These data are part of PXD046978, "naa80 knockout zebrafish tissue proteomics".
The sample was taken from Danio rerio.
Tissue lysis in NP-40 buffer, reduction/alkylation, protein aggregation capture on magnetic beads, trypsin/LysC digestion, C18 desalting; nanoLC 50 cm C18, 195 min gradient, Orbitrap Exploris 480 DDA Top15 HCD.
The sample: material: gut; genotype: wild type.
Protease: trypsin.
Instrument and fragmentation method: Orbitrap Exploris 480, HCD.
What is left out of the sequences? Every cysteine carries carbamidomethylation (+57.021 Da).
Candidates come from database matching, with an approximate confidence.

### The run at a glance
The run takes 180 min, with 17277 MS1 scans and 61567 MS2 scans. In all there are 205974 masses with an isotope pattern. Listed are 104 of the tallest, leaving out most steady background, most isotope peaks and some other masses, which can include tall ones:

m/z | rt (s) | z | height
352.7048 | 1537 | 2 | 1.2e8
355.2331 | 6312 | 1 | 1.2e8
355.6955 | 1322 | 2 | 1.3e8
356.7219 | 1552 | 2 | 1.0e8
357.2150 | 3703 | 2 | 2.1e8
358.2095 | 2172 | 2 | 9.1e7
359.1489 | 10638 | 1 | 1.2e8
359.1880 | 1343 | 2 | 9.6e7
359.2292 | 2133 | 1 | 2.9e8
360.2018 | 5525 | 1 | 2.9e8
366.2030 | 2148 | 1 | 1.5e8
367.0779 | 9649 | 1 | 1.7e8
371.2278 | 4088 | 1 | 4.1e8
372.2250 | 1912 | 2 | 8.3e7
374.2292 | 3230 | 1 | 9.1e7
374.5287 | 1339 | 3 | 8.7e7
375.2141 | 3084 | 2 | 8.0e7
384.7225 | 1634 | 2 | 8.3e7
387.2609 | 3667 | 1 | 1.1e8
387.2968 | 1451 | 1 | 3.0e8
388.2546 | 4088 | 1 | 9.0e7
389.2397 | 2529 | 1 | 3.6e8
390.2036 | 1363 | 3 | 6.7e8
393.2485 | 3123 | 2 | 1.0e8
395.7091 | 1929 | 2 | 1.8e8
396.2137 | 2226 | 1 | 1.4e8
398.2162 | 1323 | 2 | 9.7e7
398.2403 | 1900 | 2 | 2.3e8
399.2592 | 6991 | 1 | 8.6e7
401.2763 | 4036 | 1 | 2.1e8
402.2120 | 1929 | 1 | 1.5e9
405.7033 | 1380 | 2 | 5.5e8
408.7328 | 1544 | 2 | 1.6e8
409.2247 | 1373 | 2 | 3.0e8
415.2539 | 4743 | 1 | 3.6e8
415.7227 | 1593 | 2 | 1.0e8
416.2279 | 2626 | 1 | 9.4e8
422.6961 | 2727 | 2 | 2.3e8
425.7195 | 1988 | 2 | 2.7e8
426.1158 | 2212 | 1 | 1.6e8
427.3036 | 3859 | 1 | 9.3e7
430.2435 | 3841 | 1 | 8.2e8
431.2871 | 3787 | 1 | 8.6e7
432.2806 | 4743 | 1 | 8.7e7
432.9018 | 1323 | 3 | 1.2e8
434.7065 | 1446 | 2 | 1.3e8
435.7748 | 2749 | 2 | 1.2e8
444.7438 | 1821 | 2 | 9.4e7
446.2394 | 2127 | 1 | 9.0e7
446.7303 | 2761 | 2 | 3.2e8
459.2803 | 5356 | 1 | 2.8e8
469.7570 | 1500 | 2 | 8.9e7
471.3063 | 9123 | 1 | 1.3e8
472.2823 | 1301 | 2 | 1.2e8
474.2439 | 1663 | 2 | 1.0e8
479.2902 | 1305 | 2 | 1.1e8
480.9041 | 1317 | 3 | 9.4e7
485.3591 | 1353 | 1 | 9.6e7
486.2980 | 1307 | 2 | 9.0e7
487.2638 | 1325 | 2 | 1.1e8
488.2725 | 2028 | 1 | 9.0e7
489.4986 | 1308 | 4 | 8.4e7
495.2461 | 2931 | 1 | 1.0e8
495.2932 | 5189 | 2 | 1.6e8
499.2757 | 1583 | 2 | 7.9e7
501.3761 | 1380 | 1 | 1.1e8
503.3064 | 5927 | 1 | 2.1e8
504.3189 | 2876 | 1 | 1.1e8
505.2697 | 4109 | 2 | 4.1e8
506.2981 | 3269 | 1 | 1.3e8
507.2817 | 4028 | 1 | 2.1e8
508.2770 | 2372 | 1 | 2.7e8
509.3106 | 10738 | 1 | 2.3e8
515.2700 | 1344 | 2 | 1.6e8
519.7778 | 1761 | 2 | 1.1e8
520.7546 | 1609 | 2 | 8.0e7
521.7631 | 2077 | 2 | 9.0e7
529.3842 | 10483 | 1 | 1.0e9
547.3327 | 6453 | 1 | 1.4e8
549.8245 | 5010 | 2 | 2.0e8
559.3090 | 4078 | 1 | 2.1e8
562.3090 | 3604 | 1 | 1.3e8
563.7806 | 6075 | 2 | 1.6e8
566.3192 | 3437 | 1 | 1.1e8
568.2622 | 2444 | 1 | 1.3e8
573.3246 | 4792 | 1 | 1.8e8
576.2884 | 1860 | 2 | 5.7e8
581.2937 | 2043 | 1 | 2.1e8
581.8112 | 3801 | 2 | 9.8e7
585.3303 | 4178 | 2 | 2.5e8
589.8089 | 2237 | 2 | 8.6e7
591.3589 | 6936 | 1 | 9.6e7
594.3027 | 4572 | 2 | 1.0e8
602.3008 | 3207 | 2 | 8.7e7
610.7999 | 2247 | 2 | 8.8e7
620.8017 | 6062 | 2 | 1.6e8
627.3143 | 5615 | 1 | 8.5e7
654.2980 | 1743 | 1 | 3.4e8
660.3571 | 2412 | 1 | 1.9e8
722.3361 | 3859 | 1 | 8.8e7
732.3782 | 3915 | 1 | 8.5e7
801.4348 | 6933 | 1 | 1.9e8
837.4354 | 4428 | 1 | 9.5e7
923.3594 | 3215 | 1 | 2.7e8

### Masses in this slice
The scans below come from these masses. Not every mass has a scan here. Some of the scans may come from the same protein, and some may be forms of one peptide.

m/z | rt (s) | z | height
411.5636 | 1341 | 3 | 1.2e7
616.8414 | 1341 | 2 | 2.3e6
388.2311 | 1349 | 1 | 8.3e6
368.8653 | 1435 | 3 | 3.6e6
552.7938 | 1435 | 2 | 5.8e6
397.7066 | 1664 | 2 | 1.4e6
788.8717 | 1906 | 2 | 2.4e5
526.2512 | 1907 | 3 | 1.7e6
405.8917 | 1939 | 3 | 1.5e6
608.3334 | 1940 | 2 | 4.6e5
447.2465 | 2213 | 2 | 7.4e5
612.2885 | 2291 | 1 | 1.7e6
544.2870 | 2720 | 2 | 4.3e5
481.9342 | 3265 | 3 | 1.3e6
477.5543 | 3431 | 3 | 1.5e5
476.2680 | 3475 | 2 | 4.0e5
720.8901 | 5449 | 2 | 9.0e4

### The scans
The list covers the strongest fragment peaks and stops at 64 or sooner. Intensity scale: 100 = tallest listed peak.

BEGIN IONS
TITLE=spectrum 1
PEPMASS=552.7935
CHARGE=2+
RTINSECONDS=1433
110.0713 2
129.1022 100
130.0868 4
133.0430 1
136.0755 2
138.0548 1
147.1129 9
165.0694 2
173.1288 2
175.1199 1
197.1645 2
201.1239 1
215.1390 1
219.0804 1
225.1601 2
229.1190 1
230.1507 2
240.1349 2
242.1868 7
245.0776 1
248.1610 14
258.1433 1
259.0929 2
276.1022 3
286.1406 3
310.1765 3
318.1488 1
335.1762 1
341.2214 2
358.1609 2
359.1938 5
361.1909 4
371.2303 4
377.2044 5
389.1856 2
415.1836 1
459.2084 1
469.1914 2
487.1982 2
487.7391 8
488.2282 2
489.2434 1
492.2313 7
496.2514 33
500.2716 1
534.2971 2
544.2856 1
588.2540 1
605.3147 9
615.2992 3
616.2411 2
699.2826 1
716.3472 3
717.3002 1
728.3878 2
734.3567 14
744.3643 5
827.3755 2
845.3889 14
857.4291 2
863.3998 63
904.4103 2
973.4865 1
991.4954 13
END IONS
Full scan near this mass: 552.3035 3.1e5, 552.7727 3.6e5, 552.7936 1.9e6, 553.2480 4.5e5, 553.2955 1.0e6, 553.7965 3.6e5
Peak labels: 147.1129 [y1], 248.1610 [y2], 377.2044 [y3], 492.2313 [y4], 605.3147 [y5], 734.3567 [y6], 863.3998 [y7], 991.4954 [y8], 496.2514 [y8^2], 242.1868 [b2], 371.2303 [b3], 500.2716 [b4], 728.3878 [b6], 857.4291 [b7], 129.1022 [y1-H2O], 130.0868 [y1-NH3], 230.1507 [y2-H2O], 359.1938 [y3-H2O], 716.3472 [y6-H2O], 845.3889 [y7-H2O], 973.4865 [y8-H2O], 487.7391 [y8-NH3^2], 225.1601 [b2-NH3], 544.2856 [p-NH3^2], 201.1239 [int. LD-CO], 229.1190 [int. LD], 240.1349 [int. KE-H2O], 245.0776 [int. DE], 258.1433 [int. KE], 259.0929 [int. EE], 358.1609 [int. ELD], 459.2084 [int. LDET]
Peptide: IKEELDETK (high)
Protein: Uncharacterized protein si:ch211-14a17.10 isoform X1 (si:ch211-14a17.10, A0AC58HQF3)

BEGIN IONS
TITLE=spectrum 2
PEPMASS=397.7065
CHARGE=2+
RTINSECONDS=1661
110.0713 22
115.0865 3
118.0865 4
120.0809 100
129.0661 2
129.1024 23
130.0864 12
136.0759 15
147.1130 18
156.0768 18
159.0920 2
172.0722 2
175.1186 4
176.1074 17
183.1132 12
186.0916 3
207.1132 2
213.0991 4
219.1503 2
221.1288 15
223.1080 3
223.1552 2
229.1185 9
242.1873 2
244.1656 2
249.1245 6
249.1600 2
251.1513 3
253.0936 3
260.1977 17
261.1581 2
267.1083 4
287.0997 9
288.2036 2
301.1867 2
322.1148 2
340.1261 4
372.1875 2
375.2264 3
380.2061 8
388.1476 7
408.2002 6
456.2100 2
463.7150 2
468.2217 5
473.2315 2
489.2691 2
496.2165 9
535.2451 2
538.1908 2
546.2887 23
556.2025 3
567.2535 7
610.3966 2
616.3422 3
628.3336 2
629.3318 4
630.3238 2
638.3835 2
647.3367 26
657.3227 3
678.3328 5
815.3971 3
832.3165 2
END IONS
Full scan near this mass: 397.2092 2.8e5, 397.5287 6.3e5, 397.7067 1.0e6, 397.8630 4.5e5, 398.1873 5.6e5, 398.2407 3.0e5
Peak labels: 147.1130 [y1], 260.1977 [y2], 375.2264 [y3], 489.2691 [y4], 546.2887 [y5], 647.3367 [y6], 249.1245 [b2], 129.1024 [y1-H2O], 130.0864 [y1-NH3], 242.1873 [y2-H2O], 629.3318 [y6-H2O], 221.1288 [a2], 172.0722 [int. GN], 229.1185 [int. DL], 287.0997 [int. GND], 388.1476 [int. TGND], 120.0809 [immonium F]
Peptide: FTGNDLK (high)
Protein: Uncharacterized protein si:ch211-14a17.10 isoform X1 (si:ch211-14a17.10, A0AC58HQF3)

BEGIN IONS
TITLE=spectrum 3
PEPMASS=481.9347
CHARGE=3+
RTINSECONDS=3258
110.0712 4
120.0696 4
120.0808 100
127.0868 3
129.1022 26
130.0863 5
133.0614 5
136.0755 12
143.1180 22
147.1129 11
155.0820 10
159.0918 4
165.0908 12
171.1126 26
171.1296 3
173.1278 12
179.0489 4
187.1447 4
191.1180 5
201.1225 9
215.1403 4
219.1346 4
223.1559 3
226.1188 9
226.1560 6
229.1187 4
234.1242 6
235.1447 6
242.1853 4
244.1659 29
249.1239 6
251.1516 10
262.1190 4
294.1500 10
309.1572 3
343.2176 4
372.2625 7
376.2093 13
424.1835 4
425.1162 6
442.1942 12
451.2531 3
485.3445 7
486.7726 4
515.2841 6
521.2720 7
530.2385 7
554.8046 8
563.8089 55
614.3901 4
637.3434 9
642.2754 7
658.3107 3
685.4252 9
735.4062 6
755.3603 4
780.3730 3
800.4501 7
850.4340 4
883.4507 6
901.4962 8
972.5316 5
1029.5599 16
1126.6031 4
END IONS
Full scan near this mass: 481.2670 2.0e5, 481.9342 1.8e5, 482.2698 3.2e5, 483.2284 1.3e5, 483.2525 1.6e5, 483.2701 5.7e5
Peak labels: 147.1129 [y1], 244.1659 [y2], 372.2625 [y3], 485.3445 [y4], 614.3901 [y5], 685.4252 [y6], 343.2176 [y6^2], 800.4501 [y7], 901.4962 [y8], 451.2531 [y8^2], 972.5316 [y9], 486.7726 [y9^2], 1029.5599 [y10], 515.2841 [y10^2], 1126.6031 [y11], 563.8089 [y11^2], 376.2093 [y11^3], 637.3434 [y12^2], 171.1126 [b2], 129.1022 [y1-H2O], 130.0863 [y1-NH3], 226.1560 [y2-H2O], 554.8046 [y11-H2O^2], 143.1180 [a2], 127.0868 [int. PG-CO], 155.0820 [int. PG], 226.1188 [int. PGA], 242.1853 [int. LK], 442.1942 [int. PGATD], 120.0808 [immonium F]
Peptide: VAFPGATDAELKPK (high)
Protein: Uncharacterized protein LOC436988 (zgc:92360, Q6DG41)

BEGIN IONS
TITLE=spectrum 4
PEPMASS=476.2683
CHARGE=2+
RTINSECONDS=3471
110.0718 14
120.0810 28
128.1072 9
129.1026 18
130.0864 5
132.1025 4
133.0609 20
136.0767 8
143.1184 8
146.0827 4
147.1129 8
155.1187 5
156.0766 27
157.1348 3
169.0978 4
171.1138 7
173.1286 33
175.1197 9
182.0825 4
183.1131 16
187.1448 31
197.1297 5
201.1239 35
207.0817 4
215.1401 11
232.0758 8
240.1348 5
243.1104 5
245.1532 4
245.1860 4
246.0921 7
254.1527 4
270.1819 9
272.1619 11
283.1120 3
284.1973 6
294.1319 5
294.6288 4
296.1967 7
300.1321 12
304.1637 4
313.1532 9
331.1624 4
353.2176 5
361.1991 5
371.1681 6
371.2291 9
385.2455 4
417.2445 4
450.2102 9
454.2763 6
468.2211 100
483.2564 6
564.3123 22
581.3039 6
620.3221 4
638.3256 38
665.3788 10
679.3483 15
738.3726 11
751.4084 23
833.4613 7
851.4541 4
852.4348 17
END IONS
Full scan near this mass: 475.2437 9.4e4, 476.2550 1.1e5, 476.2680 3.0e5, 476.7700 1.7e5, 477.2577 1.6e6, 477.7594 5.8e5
Peak labels: 156.0766 [y1], 243.1104 [y2], 300.1321 [y3], 371.1681 [y4], 468.2211 [y5], 581.3039 [y6], 638.3256 [y7], 751.4084 [y8], 201.1239 [b2], 371.2291 [b4], 450.2102 [y5-H2O], 620.3221 [y7-H2O], 183.1131 [b2-H2O], 296.1967 [b3-H2O], 353.2176 [b4-H2O], 173.1286 [a2], 143.1184 [int. IG-CO], 169.0978 [int. PA], 171.1138 [int. IG], 187.1448 [int. TI-CO], 197.1297 [int. TI-H2O], 215.1401 [int. TI], 254.1527 [int. TIG-H2O], 272.1619 [int. TIG], 284.1973 [int. IGL], 313.1532 [int. PAGS], 385.2455 [int. TIGL], 110.0718 [immonium H]
Peptide: VTIGLPAGSH (high)
Protein: Uncharacterized protein LOC436988 (zgc:92360, Q6DG41)

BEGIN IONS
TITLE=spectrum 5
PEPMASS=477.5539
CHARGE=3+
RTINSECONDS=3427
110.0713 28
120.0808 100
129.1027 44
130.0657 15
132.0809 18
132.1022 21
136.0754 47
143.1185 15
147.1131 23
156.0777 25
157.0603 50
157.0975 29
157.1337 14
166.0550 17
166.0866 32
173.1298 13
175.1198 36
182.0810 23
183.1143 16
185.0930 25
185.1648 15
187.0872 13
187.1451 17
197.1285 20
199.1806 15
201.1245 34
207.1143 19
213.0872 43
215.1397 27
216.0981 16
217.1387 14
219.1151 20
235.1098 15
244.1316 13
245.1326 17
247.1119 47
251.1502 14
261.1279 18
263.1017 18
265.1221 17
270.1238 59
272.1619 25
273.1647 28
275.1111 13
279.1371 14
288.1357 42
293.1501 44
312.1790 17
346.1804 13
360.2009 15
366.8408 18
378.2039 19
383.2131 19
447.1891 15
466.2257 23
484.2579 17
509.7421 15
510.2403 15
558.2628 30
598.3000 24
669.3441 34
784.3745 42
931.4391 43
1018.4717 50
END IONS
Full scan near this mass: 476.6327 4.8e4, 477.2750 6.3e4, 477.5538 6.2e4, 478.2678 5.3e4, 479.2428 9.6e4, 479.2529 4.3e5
Peak labels: 175.1198 [y1], 312.1790 [y2], 383.2131 [y3], 484.2579 [y4], 598.3000 [y5], 669.3441 [y6], 784.3745 [y7], 931.4391 [y8], 466.2257 [y8^2], 1018.4717 [y9], 509.7421 [y9^2], 558.2628 [y10^2], 288.1357 [a2], 447.1891 [int. PSFD], 110.0713 [immonium H], 120.0808 [immonium F], 510.2403 [y9^2 13C]
Peptide: EWPSFDANTAHR (high)
Protein: Uncharacterized protein si:ch211-14a17.10 isoform X1 (si:ch211-14a17.10, A0AC58HQF3)

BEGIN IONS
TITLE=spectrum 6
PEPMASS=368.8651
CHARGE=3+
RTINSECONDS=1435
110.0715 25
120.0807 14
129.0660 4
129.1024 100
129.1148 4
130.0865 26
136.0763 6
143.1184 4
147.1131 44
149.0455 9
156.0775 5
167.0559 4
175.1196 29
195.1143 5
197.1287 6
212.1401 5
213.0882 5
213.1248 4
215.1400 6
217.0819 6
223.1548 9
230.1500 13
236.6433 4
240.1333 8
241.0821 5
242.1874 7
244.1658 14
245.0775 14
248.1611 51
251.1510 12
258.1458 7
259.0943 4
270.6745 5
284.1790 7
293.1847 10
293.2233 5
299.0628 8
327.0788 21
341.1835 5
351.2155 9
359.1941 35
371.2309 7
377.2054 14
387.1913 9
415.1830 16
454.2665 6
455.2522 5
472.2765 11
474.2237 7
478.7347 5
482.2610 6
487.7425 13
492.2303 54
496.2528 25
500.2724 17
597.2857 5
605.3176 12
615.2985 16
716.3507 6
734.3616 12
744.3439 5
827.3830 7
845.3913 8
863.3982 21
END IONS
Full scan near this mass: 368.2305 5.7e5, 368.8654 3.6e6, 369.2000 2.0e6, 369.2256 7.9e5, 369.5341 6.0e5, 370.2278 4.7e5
The same neutral mass as scan 1, at another charge and at about the same time. Recurring here: scan 1's y1, y2, y3, y4, y5, y6, y7 and y8^2.
Peak labels: 147.1131 [y1], 248.1611 [y2], 377.2054 [y3], 492.2303 [y4], 605.3176 [y5], 734.3616 [y6], 863.3982 [y7], 496.2528 [y8^2], 242.1874 [b2], 371.2309 [b3], 500.2724 [b4], 129.1024 [y1-H2O], 130.0865 [y1-NH3], 230.1500 [y2-H2O], 359.1941 [y3-H2O], 474.2237 [y4-H2O], 716.3507 [y6-H2O], 845.3913 [y7-H2O], 487.7425 [y8-NH3^2], 482.2610 [b4-H2O], 472.2765 [a4], 217.0819 [int. DE-CO], 240.1333 [int. KE-H2O], 241.0821 [int. EE-H2O], 245.0775 [int. DE], 258.1458 [int. KE], 259.0943 [int. EE], 387.1913 [int. KEE]
Peptide: IKEELDETK (high)
Protein: Uncharacterized protein si:ch211-14a17.10 isoform X1 (si:ch211-14a17.10, A0AC58HQF3)

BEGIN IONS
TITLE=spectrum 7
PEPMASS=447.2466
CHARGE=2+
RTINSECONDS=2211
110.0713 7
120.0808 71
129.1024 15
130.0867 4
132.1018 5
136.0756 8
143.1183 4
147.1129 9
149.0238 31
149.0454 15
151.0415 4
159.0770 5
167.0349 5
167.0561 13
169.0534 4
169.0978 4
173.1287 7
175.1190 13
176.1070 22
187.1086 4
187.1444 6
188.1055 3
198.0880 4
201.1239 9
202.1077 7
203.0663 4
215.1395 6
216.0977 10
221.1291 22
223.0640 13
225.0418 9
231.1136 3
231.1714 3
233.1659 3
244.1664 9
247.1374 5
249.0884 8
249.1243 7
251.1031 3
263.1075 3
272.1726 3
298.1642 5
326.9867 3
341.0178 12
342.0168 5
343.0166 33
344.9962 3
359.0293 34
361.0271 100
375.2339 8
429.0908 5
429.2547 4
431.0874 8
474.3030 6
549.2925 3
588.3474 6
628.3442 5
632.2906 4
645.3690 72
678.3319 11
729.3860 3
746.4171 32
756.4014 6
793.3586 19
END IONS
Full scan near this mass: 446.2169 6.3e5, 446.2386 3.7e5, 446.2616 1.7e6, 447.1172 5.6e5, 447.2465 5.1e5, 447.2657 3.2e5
Peak labels: 175.1190 [y1], 375.2339 [y3], 474.3030 [y4], 588.3474 [y5], 645.3690 [y6], 746.4171 [y7], 249.1243 [b2], 628.3442 [y6-NH3], 729.3860 [y7-NH3], 231.1136 [b2-H2O], 221.1291 [a2], 120.0808 [immonium F]
Peptide: FTGNVSIR (high)
Protein: Small ribosomal subunit protein uS17 (rps11b, A0A8M9QE68)

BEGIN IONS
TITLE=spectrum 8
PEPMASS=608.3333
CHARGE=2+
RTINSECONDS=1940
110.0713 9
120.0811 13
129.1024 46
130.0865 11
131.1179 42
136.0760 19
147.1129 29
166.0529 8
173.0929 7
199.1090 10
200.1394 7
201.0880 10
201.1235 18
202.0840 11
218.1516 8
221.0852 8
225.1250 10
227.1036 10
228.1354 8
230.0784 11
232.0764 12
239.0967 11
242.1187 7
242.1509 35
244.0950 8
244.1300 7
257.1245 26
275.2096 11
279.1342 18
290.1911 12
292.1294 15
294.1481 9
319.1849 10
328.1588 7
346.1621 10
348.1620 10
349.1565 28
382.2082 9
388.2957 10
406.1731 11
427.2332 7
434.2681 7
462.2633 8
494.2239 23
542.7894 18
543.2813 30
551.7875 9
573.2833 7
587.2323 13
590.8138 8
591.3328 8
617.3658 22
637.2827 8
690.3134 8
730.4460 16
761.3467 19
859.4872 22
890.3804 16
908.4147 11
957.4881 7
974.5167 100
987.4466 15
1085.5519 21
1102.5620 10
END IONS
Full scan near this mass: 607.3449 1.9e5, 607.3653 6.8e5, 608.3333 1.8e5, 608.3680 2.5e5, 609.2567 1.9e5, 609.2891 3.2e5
Peak labels: 147.1129 [y1], 275.2096 [y2], 388.2957 [y3], 617.3658 [y5], 730.4460 [y6], 859.4872 [y7], 974.5167 [y8], 1102.5620 [y9], 551.7875 [y9^2], 242.1509 [b2], 129.1024 [y1-H2O], 130.0865 [y1-NH3], 957.4881 [y8-NH3], 1085.5519 [y9-NH3], 542.7894 [y9-H2O^2], 543.2813 [y9-NH3^2], 225.1250 [b2-NH3]
Peptide: LQDEINDLKK (high)
Protein: Uncharacterized protein si:ch211-14a17.10 isoform X1 (si:ch211-14a17.10, A0AC58HQF3)

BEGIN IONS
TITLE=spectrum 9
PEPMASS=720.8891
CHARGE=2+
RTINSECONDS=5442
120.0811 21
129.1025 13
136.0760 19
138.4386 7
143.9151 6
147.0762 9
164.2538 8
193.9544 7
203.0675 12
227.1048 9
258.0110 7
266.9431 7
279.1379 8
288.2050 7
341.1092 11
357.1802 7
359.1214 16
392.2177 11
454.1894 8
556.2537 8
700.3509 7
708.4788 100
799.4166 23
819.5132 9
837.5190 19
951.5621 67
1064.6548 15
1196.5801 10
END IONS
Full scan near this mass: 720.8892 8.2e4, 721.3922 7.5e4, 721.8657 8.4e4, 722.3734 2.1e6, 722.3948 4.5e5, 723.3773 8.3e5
Peak labels: 288.2050 [y2], 708.4788 [y6], 837.5190 [y7], 951.5621 [y8], 1064.6548 [y9], 203.0675 [b2], 819.5132 [y7-H2O], 359.1214 [b4-H2O], 227.1048 [int. EP], 357.1802 [int. INE]
Peptide: SDSSINEPPLILR (high)
Protein: Uncharacterized protein si:ch211-14a17.10 isoform X1 (si:ch211-14a17.10, A0AC58HQF3)

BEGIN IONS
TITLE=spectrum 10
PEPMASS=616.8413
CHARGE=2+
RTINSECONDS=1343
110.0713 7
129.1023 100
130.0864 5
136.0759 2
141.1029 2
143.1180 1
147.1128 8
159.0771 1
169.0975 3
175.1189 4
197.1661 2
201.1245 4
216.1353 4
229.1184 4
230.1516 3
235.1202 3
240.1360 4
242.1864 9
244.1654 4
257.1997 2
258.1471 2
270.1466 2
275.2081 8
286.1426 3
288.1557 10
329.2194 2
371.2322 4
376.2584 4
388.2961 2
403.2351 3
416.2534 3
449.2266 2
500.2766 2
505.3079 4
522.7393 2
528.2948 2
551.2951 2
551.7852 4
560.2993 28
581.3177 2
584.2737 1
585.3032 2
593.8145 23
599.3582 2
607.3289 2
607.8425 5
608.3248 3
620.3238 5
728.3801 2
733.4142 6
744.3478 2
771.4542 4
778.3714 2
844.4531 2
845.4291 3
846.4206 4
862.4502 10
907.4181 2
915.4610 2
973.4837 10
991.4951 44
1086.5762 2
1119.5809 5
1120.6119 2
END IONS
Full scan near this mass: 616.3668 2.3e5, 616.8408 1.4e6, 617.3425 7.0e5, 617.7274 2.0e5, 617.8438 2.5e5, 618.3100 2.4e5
Relative to scan 6, this peptide measures about 128.09 Da heavier. Shared peaks include that scan's b2, b3, b4 and y1. Moved by the same mass: that scan's y2 to 376.2584 (y3 here), y3 to 505.3079 (y4 here), y4 to 620.3238 (y5 here), y5 to 733.4142 (y6 here), y6 to 862.4502 (y7 here).
Peak labels: 147.1128 [y1], 275.2081 [y2], 376.2584 [y3], 505.3079 [y4], 620.3238 [y5], 733.4142 [y6], 862.4502 [y7], 991.4951 [y8], 1119.5809 [y9], 560.2993 [y9^2], 242.1864 [b2], 371.2322 [b3], 500.2766 [b4], 728.3801 [b6], 1086.5762 [b9], 129.1023 [y1-H2O], 130.0864 [y1-NH3], 257.1997 [y2-H2O], 844.4531 [y7-H2O], 845.4291 [y7-NH3], 973.4837 [y8-H2O], 551.2951 [y9-H2O^2], 551.7852 [y9-NH3^2], 607.8425 [p-H2O^2], 608.3248 [p-NH3^2], 201.1245 [int. LD-CO], 229.1184 [int. LD], 230.1516 [int. TK], 240.1360 [int. KE-H2O], 258.1471 [int. KE]
Peptide: IKEELDETKK (high)
Protein: Uncharacterized protein si:ch211-14a17.10 isoform X1 (si:ch211-14a17.10, A0AC58HQF3)

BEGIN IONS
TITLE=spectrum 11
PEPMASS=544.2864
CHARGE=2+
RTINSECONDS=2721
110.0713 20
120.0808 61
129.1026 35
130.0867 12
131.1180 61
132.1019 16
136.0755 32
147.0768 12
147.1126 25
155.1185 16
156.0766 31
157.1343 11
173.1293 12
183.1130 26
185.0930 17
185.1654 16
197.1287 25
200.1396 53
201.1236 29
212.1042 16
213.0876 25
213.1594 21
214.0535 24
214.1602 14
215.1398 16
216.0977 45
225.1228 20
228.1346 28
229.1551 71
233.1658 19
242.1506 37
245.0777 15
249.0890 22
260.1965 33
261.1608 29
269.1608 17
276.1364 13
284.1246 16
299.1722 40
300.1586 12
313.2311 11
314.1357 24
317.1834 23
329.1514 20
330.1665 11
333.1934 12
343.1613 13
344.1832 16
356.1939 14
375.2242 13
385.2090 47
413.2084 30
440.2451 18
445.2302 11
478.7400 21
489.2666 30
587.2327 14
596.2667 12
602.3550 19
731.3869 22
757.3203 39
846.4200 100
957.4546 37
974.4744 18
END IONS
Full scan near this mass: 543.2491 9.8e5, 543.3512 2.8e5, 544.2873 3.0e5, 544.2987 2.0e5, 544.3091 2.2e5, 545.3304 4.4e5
Compared with scan 8, the neutral mass is about 128.09 Da lighter. The peaks in common include that scan's b2 and y1. Shifted by that mass: that scan's y3 to 260.1965 (y2 here), y5 to 489.2666 (y4 here), y6 to 602.3550 (y5 here), y7 to 731.3869 (y6 here), y8 to 846.4200 (y7 here).
Peak labels: 147.1126 [y1], 260.1965 [y2], 375.2242 [y3], 489.2666 [y4], 602.3550 [y5], 731.3869 [y6], 846.4200 [y7], 974.4744 [y8], 242.1506 [b2], 129.1026 [y1-H2O], 130.0867 [y1-NH3], 957.4546 [y8-NH3], 478.7400 [y8-H2O^2], 225.1228 [b2-NH3], 343.1613 [int. IND]
Peptide: LQDEINDLK (high)
Protein: Uncharacterized protein si:ch211-14a17.10 isoform X1 (si:ch211-14a17.10, A0AC58HQF3)

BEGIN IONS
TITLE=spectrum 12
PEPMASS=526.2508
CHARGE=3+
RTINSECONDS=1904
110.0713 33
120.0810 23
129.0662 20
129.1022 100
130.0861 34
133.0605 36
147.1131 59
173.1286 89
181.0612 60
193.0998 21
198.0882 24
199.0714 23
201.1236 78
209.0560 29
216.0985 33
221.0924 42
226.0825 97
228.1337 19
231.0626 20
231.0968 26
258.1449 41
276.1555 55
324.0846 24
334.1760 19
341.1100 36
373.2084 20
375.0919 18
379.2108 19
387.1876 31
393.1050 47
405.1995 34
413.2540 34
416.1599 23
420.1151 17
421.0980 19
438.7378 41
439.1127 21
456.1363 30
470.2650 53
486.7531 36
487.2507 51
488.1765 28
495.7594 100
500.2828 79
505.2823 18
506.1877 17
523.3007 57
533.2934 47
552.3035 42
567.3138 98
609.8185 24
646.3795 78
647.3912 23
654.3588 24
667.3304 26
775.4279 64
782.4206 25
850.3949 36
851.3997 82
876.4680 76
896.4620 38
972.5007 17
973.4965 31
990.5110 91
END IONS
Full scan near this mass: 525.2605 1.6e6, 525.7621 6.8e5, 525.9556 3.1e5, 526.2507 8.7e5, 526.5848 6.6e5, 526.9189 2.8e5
Peak labels: 147.1131 [y1], 276.1555 [y2], 405.1995 [y3], 533.2934 [y4], 646.3795 [y5], 775.4279 [y6], 876.4680 [y7], 438.7378 [y7^2], 990.5110 [y8], 495.7594 [y8^2], 552.3035 [y9^2], 609.8185 [y10^2], 667.3304 [y11^2], 129.1022 [y1-H2O], 130.0861 [y1-NH3], 258.1449 [y2-H2O], 387.1876 [y3-H2O], 379.2108 [y6-H2O^2], 972.5007 [y8-H2O], 973.4965 [y8-NH3], 486.7531 [y8-H2O^2], 487.2507 [y8-NH3^2], 226.0825 [b2-H2O], 341.1100 [b3-H2O], 456.1363 [b4-H2O], 216.0985 [a2], 228.1337 [int. IN], 231.0626 [int. DD], 231.0968 [int. TE]
Peptide: ENDDINTELKEEK (high)
Protein: Uncharacterized protein si:ch211-14a17.10 isoform X1 (si:ch211-14a17.10, A0AC58HQF3)

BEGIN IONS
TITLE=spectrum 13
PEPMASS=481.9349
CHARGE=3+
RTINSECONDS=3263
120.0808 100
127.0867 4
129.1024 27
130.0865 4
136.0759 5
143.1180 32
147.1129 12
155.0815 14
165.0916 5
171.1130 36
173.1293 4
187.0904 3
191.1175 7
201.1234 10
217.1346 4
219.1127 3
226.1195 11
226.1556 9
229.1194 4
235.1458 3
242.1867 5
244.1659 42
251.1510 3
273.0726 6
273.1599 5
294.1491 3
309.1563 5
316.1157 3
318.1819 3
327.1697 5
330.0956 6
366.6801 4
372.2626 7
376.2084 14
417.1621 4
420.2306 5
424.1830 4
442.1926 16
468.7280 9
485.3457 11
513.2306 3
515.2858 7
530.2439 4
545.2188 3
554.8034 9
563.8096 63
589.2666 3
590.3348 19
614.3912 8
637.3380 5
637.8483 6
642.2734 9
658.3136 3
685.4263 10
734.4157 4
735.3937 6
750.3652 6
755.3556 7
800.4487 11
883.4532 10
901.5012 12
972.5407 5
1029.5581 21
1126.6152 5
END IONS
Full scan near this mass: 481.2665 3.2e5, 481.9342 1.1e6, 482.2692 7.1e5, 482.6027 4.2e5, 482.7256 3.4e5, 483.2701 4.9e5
The same precursor as scan 3 and at about the same time. Shared peaks include scan 3's y8, y9, y10, y10^2, y11, y11^2, y11^3 and y12^2.
Peak labels: 147.1129 [y1], 244.1659 [y2], 372.2626 [y3], 485.3457 [y4], 614.3912 [y5], 685.4263 [y6], 800.4487 [y7], 901.5012 [y8], 972.5407 [y9], 1029.5581 [y10], 515.2858 [y10^2], 1126.6152 [y11], 563.8096 [y11^2], 376.2084 [y11^3], 637.3380 [y12^2], 171.1130 [b2], 318.1819 [b3], 129.1024 [y1-H2O], 130.0865 [y1-NH3], 226.1556 [y2-H2O], 554.8034 [y11-H2O^2], 143.1180 [a2], 127.0867 [int. PG-CO], 155.0815 [int. PG], 191.1175 [int. AF-CO], 219.1127 [int. AF], 226.1195 [int. PGA], 242.1867 [int. LK], 316.1157 [int. DAE], 327.1697 [int. PGAT], 417.1621 [int. TDAE], 442.1926 [int. PGATD], 513.2306 [int. PGATDA], 120.0808 [immonium F]
Peptide: VAFPGATDAELKPK (high)
Protein: Uncharacterized protein LOC436988 (zgc:92360, Q6DG41)

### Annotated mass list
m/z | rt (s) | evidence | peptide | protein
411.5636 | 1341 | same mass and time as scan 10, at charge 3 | IKEELDETKK | si:ch211-14a17.10
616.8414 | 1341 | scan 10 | IKEELDETKK | si:ch211-14a17.10
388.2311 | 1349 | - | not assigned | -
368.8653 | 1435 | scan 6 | IKEELDETK | si:ch211-14a17.10
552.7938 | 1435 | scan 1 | IKEELDETK | si:ch211-14a17.10
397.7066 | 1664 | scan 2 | FTGNDLK | si:ch211-14a17.10
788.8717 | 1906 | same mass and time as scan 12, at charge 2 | ENDDINTELKEEK | si:ch211-14a17.10
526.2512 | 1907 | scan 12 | ENDDINTELKEEK | si:ch211-14a17.10
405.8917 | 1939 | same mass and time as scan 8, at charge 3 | LQDEINDLKK | si:ch211-14a17.10
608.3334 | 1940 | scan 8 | LQDEINDLKK | si:ch211-14a17.10
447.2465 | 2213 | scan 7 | FTGNVSIR | rps11b
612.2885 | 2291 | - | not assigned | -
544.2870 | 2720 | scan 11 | LQDEINDLK | si:ch211-14a17.10
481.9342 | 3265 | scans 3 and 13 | VAFPGATDAELKPK | Uncharacterized protein LOC436988 (Q6DG41)
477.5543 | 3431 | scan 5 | EWPSFDANTAHR | si:ch211-14a17.10
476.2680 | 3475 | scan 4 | VTIGLPAGSH | Uncharacterized protein LOC436988 (Q6DG41)
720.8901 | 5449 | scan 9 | SDSSINEPPLILR | si:ch211-14a17.10

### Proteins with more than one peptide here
- Scans 1, 2, 5, 6, 8, 9, 10, 11 and 12: 8 peptides of Uncharacterized protein si:ch211-14a17.10 isoform X1 (si:ch211-14a17.10, A0AC58HQF3). These scans cover residues 1071-1080, 1109-1121, 1134-1143, 1158-1169, 1303-1309 and 1320-1332 of its 1344 residues.
- Scans 3, 4 and 13: 2 peptides of Uncharacterized protein LOC436988 (zgc:92360, Q6DG41). These scans cover residues 237-250 and 310-319 of its 377 residues.